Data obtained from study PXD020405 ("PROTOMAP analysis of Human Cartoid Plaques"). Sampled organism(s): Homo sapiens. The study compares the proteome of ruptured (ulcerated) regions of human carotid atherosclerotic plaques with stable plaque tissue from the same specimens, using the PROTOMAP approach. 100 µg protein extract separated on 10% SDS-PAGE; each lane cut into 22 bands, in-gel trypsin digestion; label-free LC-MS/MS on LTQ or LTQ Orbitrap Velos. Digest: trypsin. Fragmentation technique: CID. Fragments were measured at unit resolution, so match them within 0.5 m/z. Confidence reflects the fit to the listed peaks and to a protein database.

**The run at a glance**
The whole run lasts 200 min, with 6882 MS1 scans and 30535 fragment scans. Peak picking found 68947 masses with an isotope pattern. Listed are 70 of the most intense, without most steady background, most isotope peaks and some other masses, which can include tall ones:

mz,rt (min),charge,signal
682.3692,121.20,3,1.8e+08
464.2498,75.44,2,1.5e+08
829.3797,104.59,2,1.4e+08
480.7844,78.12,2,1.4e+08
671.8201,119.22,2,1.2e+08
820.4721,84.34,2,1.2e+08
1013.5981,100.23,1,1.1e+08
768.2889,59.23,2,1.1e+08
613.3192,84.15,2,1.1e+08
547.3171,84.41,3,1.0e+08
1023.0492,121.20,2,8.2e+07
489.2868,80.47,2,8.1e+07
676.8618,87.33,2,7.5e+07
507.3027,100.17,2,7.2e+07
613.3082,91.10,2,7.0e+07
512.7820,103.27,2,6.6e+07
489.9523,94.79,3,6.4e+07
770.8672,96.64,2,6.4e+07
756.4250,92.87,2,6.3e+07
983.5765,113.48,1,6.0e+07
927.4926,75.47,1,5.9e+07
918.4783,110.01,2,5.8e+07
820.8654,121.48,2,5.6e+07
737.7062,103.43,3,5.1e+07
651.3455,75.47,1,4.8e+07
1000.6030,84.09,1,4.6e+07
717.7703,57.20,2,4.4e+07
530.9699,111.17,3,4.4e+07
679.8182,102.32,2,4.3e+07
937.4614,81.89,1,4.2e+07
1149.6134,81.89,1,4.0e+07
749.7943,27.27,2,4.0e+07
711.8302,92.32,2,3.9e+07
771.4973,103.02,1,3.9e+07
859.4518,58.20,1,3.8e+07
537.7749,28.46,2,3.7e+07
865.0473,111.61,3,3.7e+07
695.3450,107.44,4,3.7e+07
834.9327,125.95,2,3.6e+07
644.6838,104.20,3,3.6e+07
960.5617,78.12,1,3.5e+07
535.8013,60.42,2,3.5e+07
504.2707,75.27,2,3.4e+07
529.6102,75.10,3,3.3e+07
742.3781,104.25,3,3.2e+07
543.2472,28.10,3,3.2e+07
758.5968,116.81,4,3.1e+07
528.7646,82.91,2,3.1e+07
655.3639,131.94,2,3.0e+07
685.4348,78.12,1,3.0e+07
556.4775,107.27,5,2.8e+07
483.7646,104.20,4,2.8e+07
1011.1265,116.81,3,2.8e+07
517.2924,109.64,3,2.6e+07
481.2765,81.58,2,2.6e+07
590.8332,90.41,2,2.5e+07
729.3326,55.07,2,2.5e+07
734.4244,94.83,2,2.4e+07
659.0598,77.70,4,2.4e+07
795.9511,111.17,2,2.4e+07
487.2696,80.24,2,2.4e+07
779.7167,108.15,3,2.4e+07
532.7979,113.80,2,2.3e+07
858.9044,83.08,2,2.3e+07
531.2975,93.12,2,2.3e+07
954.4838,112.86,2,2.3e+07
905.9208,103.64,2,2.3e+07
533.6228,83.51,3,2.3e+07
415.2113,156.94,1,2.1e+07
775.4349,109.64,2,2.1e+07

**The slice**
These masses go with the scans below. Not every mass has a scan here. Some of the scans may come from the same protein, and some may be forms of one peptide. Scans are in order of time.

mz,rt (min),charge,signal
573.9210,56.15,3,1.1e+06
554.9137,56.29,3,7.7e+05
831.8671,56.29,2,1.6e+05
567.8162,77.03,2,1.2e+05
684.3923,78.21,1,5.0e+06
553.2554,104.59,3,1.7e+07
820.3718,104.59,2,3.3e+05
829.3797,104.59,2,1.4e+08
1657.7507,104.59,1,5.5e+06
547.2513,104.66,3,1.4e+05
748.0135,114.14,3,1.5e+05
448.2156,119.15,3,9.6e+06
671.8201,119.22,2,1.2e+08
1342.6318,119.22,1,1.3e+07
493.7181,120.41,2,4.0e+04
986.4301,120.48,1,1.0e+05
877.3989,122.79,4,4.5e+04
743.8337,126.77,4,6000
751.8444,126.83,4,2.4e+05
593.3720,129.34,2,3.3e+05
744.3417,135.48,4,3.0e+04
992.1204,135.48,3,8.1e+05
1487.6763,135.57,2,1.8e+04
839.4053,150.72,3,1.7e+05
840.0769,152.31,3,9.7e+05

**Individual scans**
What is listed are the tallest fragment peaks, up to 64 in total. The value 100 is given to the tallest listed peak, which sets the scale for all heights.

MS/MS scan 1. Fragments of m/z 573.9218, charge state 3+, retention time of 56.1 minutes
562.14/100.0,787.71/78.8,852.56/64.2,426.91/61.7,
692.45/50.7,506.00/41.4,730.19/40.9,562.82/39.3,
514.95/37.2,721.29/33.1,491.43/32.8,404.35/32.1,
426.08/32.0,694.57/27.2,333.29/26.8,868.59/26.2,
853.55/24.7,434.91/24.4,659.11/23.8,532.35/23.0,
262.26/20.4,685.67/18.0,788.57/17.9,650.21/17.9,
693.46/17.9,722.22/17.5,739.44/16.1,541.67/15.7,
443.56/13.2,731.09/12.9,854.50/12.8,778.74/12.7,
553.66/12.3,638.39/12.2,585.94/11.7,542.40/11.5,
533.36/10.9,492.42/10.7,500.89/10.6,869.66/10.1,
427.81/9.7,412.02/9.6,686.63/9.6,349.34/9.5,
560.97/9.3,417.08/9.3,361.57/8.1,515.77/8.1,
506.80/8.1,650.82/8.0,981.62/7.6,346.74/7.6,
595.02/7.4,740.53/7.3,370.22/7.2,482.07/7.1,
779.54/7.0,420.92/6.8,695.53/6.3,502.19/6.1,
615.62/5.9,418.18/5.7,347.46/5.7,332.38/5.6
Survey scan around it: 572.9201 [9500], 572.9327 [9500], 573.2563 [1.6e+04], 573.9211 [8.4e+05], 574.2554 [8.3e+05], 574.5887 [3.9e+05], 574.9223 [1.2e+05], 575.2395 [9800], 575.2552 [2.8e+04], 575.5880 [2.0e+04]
Proposed peptide: YK(+57.02)AAFTEC(+57.02)C(+57.02)QAADK, 0.60; alternatively (+57.02)-YKAAFTEC(+57.02)C(+57.02)QAADK, 0.15; alternatively another sequence or form, 0.25
Same sequence; the site is what is uncertain.
Fragment annotation, assuming the first: 262.26: y(2), 332.38: b(2)-17, 333.29: y(3), 346.74: y(6)^2, 349.34: b(2), 404.35: y(4), 426.91: y(7)^2, 434.91: b(7)^2, 491.43: b(4) or y(8)^2, 506.00: b(8)-18^2, 514.95: b(8)^2, 532.35: y(5), 533.36: y(5) iso1, 585.94: b(9)-18^2, 595.02: b(9)^2, 615.62: y(10)^2, 638.39: b(5), 650.82: y(11)^2, 659.11: b(10)^2, 692.45: y(6), 693.46: y(6) iso1, 694.57: b(11)^2, 730.19: b(12)^2, 739.44: b(6), 740.53: b(6) iso1, 787.71: b(13)^2, 852.56: y(7), 853.55: y(7) iso1, 868.59: b(7), 869.66: b(7) iso1, 981.62: y(8)

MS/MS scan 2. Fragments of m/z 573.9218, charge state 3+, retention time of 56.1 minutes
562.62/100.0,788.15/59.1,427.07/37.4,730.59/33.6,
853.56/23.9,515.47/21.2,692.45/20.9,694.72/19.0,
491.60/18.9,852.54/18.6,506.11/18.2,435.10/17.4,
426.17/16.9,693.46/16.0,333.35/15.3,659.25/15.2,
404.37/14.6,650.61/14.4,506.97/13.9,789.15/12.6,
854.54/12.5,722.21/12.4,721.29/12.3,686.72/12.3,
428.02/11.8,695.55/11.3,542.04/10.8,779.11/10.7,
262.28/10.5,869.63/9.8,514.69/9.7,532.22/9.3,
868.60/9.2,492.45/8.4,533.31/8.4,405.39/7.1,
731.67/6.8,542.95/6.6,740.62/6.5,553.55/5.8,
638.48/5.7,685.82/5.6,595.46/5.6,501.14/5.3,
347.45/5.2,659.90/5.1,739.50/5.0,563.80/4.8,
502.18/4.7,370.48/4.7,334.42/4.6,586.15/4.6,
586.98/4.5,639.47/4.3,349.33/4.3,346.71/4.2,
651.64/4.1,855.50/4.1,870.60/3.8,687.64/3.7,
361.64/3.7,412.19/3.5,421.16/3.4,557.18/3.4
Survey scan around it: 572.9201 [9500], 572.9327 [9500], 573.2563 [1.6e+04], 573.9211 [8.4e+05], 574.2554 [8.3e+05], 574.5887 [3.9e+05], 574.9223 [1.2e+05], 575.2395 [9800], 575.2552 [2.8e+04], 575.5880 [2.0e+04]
Proposed peptide: YK(+57.02)AAFTEC(+57.02)C(+57.02)QAADK, 0.45; alternatively (+57.02)-YKAAFTEC(+57.02)C(+57.02)QAADK, 0.30; alternatively another sequence or form, 0.25
Same sequence; the site is what is uncertain.
Fragment annotation, assuming the first: 262.28: y(2), 333.35: y(3), 349.33: b(2), 404.37: y(4), 427.07: y(7)^2, 435.10: b(7)^2, 506.11: b(8)-18^2, 542.04: y(9)^2, 638.48: b(5), 659.25: b(10)^2, 686.72: y(12)^2, 692.45: y(6), 694.72: b(11)^2, 739.50: b(6), 852.54: y(7), 868.60: b(7)

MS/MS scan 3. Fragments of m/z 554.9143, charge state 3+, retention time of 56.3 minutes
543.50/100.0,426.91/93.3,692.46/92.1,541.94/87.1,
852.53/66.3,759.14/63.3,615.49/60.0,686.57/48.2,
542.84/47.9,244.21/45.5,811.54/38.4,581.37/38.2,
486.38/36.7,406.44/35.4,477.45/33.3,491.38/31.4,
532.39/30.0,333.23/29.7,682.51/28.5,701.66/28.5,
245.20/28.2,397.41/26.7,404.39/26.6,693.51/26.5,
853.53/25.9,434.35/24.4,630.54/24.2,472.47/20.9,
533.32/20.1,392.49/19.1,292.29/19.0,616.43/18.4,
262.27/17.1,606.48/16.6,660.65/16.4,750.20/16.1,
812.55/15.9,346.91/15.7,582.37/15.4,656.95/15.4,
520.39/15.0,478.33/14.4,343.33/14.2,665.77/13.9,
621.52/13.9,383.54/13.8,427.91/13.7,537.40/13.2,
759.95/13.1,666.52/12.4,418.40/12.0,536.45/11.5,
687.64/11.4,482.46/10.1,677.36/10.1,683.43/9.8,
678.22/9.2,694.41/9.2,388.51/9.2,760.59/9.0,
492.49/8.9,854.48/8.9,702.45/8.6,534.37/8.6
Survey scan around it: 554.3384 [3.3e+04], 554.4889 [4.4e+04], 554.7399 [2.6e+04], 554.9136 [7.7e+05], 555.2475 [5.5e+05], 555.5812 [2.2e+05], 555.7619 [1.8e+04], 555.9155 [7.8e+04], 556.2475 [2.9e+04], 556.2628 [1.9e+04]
Proposed peptide: YKAAFTEC(+57.02)C(+57.02)QAADK, 0.99
Fragment annotation: 262.27: y(2), 292.29: b(2), 333.23: y(3), 346.91: y(6)^2, 404.39: y(4), 406.44: b(7)^2, 426.91: y(7)^2, 434.35: b(4), 477.45: b(8)-18^2, 486.38: b(8)^2, 491.38: y(8)^2, 532.39: y(5), 541.94: y(9)^2, 581.37: b(5), 582.37: b(5) iso1, 615.49: y(10)^2, 630.54: b(10)^2, 682.51: b(6), 683.43: b(6) iso1, 686.57: y(12)^2, 692.46: y(6), 693.51: y(6) iso1, 701.66: b(12)^2, 759.14: b(13)^2, 811.54: b(7), 812.55: b(7) iso1, 852.53: y(7), 853.53: y(7) iso1

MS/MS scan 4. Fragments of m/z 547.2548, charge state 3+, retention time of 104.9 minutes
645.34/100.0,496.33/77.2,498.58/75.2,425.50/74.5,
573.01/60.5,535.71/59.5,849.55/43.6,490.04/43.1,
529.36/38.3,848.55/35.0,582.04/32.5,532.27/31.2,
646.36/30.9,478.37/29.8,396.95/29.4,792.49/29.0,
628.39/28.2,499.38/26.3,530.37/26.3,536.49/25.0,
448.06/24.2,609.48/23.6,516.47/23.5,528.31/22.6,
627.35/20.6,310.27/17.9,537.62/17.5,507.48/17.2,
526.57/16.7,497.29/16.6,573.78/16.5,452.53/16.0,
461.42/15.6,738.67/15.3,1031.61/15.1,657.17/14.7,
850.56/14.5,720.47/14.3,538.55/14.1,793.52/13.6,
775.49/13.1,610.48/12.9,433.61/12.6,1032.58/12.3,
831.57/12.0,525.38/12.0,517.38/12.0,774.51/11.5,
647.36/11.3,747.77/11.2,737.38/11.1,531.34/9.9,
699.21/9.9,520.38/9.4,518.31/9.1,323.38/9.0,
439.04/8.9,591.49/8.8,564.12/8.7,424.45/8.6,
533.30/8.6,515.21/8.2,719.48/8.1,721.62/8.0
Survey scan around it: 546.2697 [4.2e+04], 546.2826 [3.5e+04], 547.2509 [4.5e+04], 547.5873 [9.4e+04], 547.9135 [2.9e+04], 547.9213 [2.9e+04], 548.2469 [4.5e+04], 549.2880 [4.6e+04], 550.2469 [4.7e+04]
Proposed peptide: QNC(+57.02)ELFE(-18.01)QLGEYK, 0.90
Fragment annotation: 310.27: y(2), 396.95: b(6)^2, 452.53: b(7)^2, 478.37: y(4)-18, 496.33: y(4), 497.29: y(4) iso1, 498.58: y(8)^2, 507.48: b(8)-18^2, 515.21: b(4)-17, 516.47: b(8)^2, 532.27: b(4), 533.30: b(4) iso1, 573.01: b(9)^2, 609.48: y(5), 627.35: b(5)-18, 645.34: b(5), 646.36: b(5) iso1, 720.47: y(6)-17, 721.62: y(6)-17 iso1, 737.38: y(6), 792.49: b(6), 793.52: b(6) iso1, 848.55: y(7), 1031.61: b(8), 1032.58: b(8) iso1

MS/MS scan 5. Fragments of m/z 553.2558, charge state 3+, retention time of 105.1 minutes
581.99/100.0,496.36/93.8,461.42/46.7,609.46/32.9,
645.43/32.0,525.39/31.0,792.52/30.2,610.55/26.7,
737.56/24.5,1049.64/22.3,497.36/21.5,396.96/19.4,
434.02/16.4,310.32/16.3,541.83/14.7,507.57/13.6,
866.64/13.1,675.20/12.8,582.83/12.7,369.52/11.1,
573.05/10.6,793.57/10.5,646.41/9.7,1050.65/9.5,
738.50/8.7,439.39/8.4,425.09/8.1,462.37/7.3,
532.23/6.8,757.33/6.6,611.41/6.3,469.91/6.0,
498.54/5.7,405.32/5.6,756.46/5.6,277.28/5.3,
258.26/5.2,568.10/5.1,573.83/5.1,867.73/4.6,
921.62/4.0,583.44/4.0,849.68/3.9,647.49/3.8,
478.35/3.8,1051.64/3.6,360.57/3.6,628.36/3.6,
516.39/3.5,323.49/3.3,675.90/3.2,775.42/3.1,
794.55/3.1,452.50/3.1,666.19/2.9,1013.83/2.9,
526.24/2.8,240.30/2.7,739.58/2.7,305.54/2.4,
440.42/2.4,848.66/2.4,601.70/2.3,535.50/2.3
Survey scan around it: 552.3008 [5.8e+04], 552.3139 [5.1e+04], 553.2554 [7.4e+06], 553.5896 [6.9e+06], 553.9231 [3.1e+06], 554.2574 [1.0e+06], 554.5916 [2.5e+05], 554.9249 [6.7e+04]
Compared with scan 4, this peptide measures about 18.00 Da heavier. Recurring here: scan 4's b(4), b(5), b(6), b(6)^2, y(2), y(4), y(5) and y(6). Shifted by that mass, divided by the ion's charge: that scan's b(7)^2 to 461.42, b(8) to 1049.64, b(8)^2 to 525.39, b(9)^2 to 581.99, y(7) to 866.64.
Proposed peptide: QNC(+57.02)ELFEQLGEYK, 0.99
Fragment annotation: 310.32: y(2), 369.52: y(6)^2, 396.96: b(6)^2, 425.09: y(7)-18^2, 434.02: y(7)^2, 439.39: y(3), 440.42: y(3) iso1, 461.42: b(7)^2, 478.35: y(4)-18, 496.36: y(4), 497.36: y(4) iso1, 507.57: y(8)^2, 516.39: b(8)-18^2, 525.39: b(8)^2, 532.23: b(4), 573.05: b(9)-18^2, 581.99: b(9)^2, 609.46: y(5), 645.43: b(5), 646.41: b(5) iso1, 675.20: b(11)^2, 737.56: y(6), 738.50: y(6) iso1, 775.42: b(6)-17, 792.52: b(6), 793.57: b(6) iso1, 866.64: y(7), 867.73: y(7) iso1, 921.62: b(7), 1049.64: b(8), 1050.65: b(8) iso1

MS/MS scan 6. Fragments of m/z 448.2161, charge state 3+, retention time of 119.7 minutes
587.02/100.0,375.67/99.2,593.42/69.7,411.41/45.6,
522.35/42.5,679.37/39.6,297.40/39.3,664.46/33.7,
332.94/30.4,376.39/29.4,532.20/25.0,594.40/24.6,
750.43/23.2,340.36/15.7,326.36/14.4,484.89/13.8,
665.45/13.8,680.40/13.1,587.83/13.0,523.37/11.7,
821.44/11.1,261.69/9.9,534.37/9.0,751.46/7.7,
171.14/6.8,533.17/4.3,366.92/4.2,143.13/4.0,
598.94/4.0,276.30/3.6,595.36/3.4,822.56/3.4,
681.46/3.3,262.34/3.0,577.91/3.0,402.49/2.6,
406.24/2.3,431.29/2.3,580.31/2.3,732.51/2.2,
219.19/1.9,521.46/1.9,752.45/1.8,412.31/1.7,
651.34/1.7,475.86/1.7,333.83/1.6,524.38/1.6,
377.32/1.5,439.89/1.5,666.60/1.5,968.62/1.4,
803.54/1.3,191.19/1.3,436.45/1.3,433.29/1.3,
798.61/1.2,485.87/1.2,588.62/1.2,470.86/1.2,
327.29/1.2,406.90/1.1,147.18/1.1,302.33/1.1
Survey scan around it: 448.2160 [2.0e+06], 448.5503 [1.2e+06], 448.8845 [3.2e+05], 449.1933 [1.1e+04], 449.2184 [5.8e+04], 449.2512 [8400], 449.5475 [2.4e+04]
Proposed peptide: AVMDDFAAFVEK, 0.99
Fragment annotation: 143.13: a(2), 171.14: b(2), 261.69: y(4)^2, 276.30: y(2), 297.40: y(5)^2, 332.94: y(6)^2, 340.36: b(6)^2, 366.92: b(7)-18^2, 375.67: b(7)^2, 402.49: b(8)-18^2, 406.24: y(7)^2, 411.41: b(8)^2, 484.89: b(9)^2, 522.35: y(4), 523.37: y(4) iso1, 532.20: b(5), 533.17: b(5) iso1, 534.37: b(10)^2, 577.91: y(10)-18^2, 587.02: y(10)^2, 593.42: y(5), 594.40: y(5) iso1, 598.94: b(11)^2, 664.46: y(6), 665.45: y(6) iso1, 679.37: b(6), 680.40: b(6) iso1, 750.43: b(7), 751.46: b(7) iso1, 821.44: b(8), 822.56: b(8) iso1

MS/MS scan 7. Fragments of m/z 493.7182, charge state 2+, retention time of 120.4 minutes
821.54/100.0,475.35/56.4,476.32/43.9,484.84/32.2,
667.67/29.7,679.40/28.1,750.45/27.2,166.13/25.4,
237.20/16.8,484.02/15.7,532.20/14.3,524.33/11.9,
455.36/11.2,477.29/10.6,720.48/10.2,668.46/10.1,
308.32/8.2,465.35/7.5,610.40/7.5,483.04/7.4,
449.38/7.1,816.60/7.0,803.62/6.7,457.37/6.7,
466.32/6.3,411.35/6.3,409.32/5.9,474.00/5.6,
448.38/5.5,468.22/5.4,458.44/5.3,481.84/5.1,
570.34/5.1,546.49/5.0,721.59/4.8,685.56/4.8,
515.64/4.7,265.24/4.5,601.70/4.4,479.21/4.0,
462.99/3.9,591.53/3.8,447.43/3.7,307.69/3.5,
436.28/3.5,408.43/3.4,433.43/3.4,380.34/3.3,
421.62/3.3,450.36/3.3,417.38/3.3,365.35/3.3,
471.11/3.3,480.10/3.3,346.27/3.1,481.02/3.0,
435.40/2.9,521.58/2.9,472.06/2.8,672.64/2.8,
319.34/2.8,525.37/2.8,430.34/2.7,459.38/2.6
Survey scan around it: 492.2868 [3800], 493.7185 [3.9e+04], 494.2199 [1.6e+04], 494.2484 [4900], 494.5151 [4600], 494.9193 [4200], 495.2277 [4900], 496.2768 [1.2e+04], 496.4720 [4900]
Relative to scan 6, the neutral mass is about 356.20 Da lighter. Shared peaks include that scan's b(5), b(6), b(7) and b(8). Moved by the same mass: scan 6's y(4) to 166.13 (y(1) here), y(5) to 237.20 (y(2) here), y(6) to 308.32 (y(3) here).
Proposed peptide: AVMDDFAAF, 0.99
Fragment annotation: 166.13: y(1), 237.20: y(2), 308.32: y(3), 417.38: b(4), 455.36: y(4), 484.84: precursor-18^2, 532.20: b(5), 570.34: y(5), 679.40: b(6), 750.45: b(7), 821.54: b(8)

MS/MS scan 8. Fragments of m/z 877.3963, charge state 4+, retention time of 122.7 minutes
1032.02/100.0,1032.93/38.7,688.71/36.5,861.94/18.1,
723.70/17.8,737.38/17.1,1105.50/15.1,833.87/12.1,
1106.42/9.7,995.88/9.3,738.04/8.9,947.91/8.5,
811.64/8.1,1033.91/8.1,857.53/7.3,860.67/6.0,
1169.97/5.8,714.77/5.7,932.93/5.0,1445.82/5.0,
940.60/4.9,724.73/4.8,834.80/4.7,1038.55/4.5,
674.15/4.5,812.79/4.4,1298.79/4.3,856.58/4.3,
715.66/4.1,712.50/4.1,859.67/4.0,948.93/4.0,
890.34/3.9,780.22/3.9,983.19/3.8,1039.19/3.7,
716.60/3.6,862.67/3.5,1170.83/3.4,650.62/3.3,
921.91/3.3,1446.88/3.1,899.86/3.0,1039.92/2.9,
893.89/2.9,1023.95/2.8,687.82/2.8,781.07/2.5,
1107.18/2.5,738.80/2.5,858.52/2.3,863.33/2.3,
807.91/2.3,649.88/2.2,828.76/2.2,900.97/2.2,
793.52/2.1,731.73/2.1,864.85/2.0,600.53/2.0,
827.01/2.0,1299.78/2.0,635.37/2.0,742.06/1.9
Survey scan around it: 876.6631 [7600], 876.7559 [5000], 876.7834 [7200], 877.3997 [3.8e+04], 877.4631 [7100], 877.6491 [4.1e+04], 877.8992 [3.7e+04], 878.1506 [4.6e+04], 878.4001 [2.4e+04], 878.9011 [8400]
Proposed peptide: SHC(+71.04)IAEVENDEM(+15.99)PADLPSLAADFVESKDVC(+57.02)K, 0.35; alternatively another sequence or form, 0.65
Fragment annotation: 712.50: b(6), 723.70: b(12)^2, 737.38: y(20)^3, 793.52: b(7)-18, 811.64: b(7), 812.79: b(7) iso1, 833.87: y(15)^2, 890.34: y(16)^2, 940.60: b(8), 947.91: y(17)^2, 983.19: y(18)^2, 1105.50: y(20)^2, 1298.79: b(11), 1299.78: b(11) iso1, 1445.82: b(12), 1446.88: b(12) iso1

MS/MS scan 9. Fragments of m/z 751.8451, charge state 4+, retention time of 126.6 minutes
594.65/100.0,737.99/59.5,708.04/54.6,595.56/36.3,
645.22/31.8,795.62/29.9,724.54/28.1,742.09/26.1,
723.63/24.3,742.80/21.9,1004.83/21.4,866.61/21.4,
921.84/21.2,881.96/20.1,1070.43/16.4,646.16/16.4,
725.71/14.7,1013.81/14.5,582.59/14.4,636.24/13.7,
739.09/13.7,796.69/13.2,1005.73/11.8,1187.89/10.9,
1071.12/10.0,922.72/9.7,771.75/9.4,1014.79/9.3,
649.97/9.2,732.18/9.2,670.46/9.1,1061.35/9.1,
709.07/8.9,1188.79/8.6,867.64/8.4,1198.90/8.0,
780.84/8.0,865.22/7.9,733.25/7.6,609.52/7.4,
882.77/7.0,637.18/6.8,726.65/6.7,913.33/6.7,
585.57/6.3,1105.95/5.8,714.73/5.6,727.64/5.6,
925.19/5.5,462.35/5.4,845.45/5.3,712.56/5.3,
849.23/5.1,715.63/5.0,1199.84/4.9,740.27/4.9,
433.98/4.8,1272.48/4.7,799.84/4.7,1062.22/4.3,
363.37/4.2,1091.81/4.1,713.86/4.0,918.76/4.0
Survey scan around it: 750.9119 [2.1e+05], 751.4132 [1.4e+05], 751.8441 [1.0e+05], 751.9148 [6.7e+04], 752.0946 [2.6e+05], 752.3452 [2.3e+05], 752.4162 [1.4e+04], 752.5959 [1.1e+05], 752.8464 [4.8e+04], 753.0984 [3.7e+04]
Proposed peptide: SHC(+71.04)IAEVENDEM(+15.99)PADLPSLAADFVESK, 0.55; alternatively another sequence or form, 0.45
Fragment annotation: 363.37: y(3), 433.98: y(8)^2, 462.35: y(4), 582.59: y(11)^2, 585.57: b(10)^2, 609.52: y(5), 649.97: b(11)^2, 712.56: b(6), 723.63: b(12)^2 or y(14)-17^2, 724.54: y(6), 725.71: y(6) iso1, 732.18: y(14)^2, 771.75: y(15)-18^2 or b(13)^2, 780.84: y(15)^2, 795.62: y(7), 796.69: y(7) iso1, 865.22: b(15)^2, 866.61: y(8), 867.64: y(8) iso1, 918.76: y(17)^2, 921.84: b(16)^2, 1004.83: b(18)-18^2, 1013.81: b(18)^2, 1061.35: b(19)-18^2, 1070.43: b(19)^2, 1105.95: b(20)^2, 1198.90: b(22)^2, 1272.48: b(23)^2

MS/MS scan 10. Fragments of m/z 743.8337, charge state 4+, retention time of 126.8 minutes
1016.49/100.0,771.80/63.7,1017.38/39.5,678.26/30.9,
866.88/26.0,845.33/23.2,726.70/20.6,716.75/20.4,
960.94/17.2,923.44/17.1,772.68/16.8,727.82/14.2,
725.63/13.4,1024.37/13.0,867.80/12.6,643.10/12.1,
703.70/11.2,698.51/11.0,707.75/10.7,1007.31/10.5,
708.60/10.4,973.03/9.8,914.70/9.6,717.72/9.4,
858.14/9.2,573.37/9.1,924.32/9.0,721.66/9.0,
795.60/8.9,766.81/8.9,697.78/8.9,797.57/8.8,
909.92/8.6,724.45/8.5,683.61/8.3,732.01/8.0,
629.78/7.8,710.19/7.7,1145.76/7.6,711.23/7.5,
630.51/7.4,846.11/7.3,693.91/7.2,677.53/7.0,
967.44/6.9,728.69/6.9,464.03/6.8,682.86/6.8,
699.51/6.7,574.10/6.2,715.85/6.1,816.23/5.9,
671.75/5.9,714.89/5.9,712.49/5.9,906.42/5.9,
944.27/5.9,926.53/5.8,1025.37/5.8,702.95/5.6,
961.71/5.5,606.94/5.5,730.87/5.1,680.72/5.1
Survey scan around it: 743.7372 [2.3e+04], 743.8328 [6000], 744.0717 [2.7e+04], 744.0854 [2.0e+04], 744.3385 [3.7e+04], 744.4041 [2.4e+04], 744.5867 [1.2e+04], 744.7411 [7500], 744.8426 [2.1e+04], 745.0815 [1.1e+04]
Proposed peptide: SHC(+57.02)IAEVENDEM(+15.99)PADLPS(-18.01)LAADFVESK, 0.30; alternatively another sequence or form, 0.70
Fragment annotation: 573.37: y(11)^2, 643.10: b(11)^2, 678.26: y(13)-18^2, 724.45: y(6), 771.80: y(15)^2, 795.60: y(7), 845.33: y(16)^2, 858.14: b(15)^2, 909.92: y(17)^2, 914.70: b(16)^2, 926.53: b(8), 1024.37: y(19)^2, 1145.76: y(11)

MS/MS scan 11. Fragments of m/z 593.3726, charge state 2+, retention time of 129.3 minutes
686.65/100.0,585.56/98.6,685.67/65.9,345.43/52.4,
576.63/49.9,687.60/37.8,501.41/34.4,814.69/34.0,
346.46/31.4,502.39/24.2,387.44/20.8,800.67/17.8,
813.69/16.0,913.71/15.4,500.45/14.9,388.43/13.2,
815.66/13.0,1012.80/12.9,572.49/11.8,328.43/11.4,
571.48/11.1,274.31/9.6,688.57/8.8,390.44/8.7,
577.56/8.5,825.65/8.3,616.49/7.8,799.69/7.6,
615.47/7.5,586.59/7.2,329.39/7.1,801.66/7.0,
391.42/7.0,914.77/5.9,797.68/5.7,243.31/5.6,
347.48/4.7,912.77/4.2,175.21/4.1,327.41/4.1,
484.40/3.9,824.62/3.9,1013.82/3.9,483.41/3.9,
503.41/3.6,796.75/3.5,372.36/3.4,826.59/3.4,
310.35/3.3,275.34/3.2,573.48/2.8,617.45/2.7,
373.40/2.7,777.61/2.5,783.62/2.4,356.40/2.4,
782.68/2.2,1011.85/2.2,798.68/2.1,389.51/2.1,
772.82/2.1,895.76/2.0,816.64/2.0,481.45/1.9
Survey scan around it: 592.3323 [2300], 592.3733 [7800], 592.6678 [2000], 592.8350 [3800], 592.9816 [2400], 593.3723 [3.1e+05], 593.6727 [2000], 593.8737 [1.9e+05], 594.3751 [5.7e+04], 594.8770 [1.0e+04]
Proposed peptide: K(+14.02)AISSANLLVR, 0.85; alternatively another sequence or form, 0.15
Fragment annotation: 175.21: y(1), 274.31: y(2), 310.35: b(3)-17, 327.41: b(3), 387.44: y(3), 484.40: b(5)-17, 500.45: y(4), 501.41: b(5), 572.49: b(6), 573.48: b(6) iso1, 685.67: y(6), 686.65: b(7), 687.60: b(7) iso1, 799.69: b(8), 912.77: b(9), 1011.85: b(10)

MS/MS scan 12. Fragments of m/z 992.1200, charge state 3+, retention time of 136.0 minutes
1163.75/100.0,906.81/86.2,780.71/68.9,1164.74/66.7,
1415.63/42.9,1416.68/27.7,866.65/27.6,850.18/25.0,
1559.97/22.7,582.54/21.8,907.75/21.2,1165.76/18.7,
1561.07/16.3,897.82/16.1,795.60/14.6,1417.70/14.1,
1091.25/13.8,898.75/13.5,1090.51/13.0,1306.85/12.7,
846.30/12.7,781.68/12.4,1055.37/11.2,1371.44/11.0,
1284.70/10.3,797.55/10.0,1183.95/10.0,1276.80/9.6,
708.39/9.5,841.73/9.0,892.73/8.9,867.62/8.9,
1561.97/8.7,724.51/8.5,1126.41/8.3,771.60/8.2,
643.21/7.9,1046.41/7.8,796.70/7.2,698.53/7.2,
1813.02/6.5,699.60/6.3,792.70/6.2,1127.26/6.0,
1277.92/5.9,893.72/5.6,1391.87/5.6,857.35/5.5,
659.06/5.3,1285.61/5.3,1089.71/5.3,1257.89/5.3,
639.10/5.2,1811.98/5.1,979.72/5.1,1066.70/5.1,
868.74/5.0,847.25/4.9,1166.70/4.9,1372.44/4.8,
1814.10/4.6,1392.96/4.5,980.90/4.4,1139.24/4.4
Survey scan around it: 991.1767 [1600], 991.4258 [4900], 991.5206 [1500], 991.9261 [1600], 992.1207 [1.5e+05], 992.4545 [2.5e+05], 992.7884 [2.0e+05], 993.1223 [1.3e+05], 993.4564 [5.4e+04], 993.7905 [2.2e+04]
Proposed peptide: SHC(+57.02)IAEVENDEMPADLPSLAADFVESK, 0.99
Fragment annotation: 582.54: y(11)^2, 639.10: y(12)^2, 698.53: b(6), 708.39: b(12)^2, 724.51: y(6), 771.60: y(15)-18^2, 780.71: y(15)^2, 792.70: b(14)^2, 795.60: y(7), 796.70: y(7) iso1, 797.55: b(7), 846.30: y(16)^2, 850.18: b(15)^2, 866.65: y(8), 867.62: y(8) iso1, 897.82: b(16)-18^2, 906.81: b(16)^2, 979.72: y(9), 1055.37: b(19)^2, 1066.70: y(10), 1089.71: y(20)^2, 1090.51: b(20)^2, 1126.41: b(21)^2, 1139.24: y(21)^2, 1163.75: y(11), 1164.74: y(11) iso1, 1183.95: b(22)^2, 1276.80: y(12), 1277.92: y(12) iso1, 1284.70: b(11), 1285.61: b(11) iso1, 1306.85: b(24)^2, 1371.44: b(25)^2, 1391.87: y(13), 1392.96: y(13) iso1, 1415.63: b(12), 1416.68: b(12) iso1, 1559.97: y(15), 1561.07: y(15) iso1, 1811.98: b(16), 1813.02: b(16) iso1

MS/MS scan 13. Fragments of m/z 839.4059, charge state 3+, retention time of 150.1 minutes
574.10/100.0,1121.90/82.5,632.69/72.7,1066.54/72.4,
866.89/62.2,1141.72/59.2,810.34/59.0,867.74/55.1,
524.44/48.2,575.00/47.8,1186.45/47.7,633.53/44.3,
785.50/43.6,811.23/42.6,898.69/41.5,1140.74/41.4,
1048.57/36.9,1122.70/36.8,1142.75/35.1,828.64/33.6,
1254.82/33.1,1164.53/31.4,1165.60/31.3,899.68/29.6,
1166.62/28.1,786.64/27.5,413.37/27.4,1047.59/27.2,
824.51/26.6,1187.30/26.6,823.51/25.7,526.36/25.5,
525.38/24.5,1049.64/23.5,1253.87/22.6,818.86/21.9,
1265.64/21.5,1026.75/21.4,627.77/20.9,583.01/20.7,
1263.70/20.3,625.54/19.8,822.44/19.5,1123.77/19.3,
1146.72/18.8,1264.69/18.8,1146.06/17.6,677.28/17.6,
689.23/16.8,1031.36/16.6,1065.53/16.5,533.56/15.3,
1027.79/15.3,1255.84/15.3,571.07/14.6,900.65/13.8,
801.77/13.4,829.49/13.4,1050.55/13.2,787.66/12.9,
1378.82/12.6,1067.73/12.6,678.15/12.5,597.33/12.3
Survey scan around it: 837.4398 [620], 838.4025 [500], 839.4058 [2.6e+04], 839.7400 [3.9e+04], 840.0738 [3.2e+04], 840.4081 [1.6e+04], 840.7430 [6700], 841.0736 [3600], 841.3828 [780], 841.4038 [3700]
Proposed peptide: M(+15.99)PC(+57.02)AED(-18.01)YLSVVLNQLC(+57.02)VLHEK, 0.40; alternatively M(+15.99)PC(+57.02)AEDYLS(-18.01)VVLNQLC(+57.02)VLHEK, 0.30; alternatively M(+15.99)PC(+57.02)AE(-18.01)DYLSVVLNQLC(+57.02)VLHEK, 0.15; alternatively another sequence or form, 0.15
Same sequence; the site is what is uncertain.
Fragment annotation, assuming the first: 413.37: y(3), 526.36: y(4), 571.07: y(9)^2, 574.10: b(10)-18^2, 583.01: b(10)^2, 625.54: y(5), 627.77: y(10)^2, 632.69: b(11)^2, 677.28: y(11)^2, 689.23: b(12)^2, 785.50: y(6), 786.64: y(6) iso1, 810.34: b(14)^2, 866.89: b(15)^2, 898.69: y(7), 899.68: y(7) iso1, 1026.75: y(8), 1027.79: y(8) iso1, 1047.59: b(9)-18 or y(18)-18^2, 1065.53: b(9), 1140.74: y(9), 1164.53: b(10), 1253.87: y(10), 1263.70: b(11), 1264.69: b(11) iso1

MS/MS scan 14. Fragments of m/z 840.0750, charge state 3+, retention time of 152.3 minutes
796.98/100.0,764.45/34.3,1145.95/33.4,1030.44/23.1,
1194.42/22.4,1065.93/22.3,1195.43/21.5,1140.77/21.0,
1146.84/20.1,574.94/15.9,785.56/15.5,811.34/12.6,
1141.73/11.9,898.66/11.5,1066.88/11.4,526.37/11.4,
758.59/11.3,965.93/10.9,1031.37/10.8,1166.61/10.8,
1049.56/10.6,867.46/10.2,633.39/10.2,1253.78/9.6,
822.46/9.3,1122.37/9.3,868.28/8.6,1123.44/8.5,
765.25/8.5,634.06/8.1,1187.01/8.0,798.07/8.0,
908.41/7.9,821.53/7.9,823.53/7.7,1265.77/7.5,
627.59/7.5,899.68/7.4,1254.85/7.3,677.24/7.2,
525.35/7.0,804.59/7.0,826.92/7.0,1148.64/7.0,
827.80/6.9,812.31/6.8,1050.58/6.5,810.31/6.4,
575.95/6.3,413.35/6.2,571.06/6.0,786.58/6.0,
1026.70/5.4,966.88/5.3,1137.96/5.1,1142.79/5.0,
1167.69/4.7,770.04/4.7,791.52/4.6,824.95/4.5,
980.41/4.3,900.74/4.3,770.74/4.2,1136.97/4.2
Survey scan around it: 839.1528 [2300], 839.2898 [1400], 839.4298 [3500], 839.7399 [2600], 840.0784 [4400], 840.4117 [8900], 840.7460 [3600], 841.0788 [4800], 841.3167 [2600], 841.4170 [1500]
Proposed peptide: MPC(+57.02)AEDYLSVVLNQLC(+57.02)VLHEK, 0.99
Fragment annotation: 413.35: y(3), 526.37: y(4), 571.06: y(9)^2, 574.94: b(10)-18^2, 627.59: y(10)^2, 633.39: b(11)^2, 677.24: y(11)^2, 764.45: y(19)^3, 770.04: y(13)^2, 785.56: y(6), 786.58: y(6) iso1, 811.34: b(14)^2, 867.46: b(7), 898.66: y(7), 899.68: y(7) iso1, 965.93: y(16)^2, 980.41: b(8), 1026.70: y(8), 1030.44: y(17)^2, 1049.56: b(9)-18, 1050.58: b(9)-18 iso1, 1065.93: y(18)^2, 1122.37: b(19)^2, 1140.77: y(9), 1141.73: y(9) iso1, 1145.95: y(19)^2, 1148.64: b(10)-18, 1166.61: b(10), 1167.69: b(10) iso1, 1187.01: b(20)^2, 1194.42: y(20)^2, 1253.78: y(10), 1254.85: y(10) iso1, 1265.77: b(11)

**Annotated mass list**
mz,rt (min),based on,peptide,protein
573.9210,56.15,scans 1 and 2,YK(+57.02)AAFTEC(+57.02)C(+57.02)QAADK (uncertain),"ALB, if the peptide is right"
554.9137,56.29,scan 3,YKAAFTEC(+57.02)C(+57.02)QAADK,ALB
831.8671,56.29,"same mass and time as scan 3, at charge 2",YKAAFTEC(+57.02)C(+57.02)QAADK,ALB
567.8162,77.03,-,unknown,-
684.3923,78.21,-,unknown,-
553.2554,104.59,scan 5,QNC(+57.02)ELFEQLGEYK,ALB
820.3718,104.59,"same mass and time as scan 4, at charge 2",QNC(+57.02)ELFE(-18.01)QLGEYK,ALB
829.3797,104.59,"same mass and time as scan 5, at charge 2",QNC(+57.02)ELFEQLGEYK,ALB
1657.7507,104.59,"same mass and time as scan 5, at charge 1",QNC(+57.02)ELFEQLGEYK,ALB
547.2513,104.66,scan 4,QNC(+57.02)ELFE(-18.01)QLGEYK,ALB
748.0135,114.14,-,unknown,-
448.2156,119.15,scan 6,AVMDDFAAFVEK,ALB
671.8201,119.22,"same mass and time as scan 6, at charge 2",AVMDDFAAFVEK,ALB
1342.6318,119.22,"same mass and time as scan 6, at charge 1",AVMDDFAAFVEK,ALB
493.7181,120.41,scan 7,AVMDDFAAF,ALB
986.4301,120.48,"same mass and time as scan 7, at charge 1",AVMDDFAAF,ALB
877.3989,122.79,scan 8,SHC(+71.04)IAEVENDEM(+15.99)PADLPSLAADFVESKDVC(+57.02)K (only a guess),"ALB, if the peptide is right"
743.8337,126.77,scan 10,SHC(+57.02)IAEVENDEM(+15.99)PADLPS(-18.01)LAADFVESK (only a guess),"ALB, if the peptide is right"
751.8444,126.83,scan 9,SHC(+71.04)IAEVENDEM(+15.99)PADLPSLAADFVESK (uncertain),"ALB, if the peptide is right"
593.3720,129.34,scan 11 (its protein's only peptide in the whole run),K(+14.02)AISSANLLVR,EML3 (rests on one peptide)
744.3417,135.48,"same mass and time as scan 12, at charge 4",SHC(+57.02)IAEVENDEMPADLPSLAADFVESK,ALB
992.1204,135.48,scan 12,SHC(+57.02)IAEVENDEMPADLPSLAADFVESK,ALB
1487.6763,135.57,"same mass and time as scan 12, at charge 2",SHC(+57.02)IAEVENDEMPADLPSLAADFVESK,ALB
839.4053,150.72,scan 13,M(+15.99)PC(+57.02)AED(-18.01)YLSVVLNQLC(+57.02)VLHEK (site uncertain),ALB
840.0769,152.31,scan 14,MPC(+57.02)AEDYLSVVLNQLC(+57.02)VLHEK,ALB

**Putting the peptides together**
- Scans 3, 4, 5, 6, 7, 12, 13 and 14: 6 peptides of Albumin (ALB, P02768). These scans cover residues 185-198, 311-337, 414-426, 470-490 and 570-581 of its 609 residues. Scans 1, 2, 8, 9 and 10 may belong here too.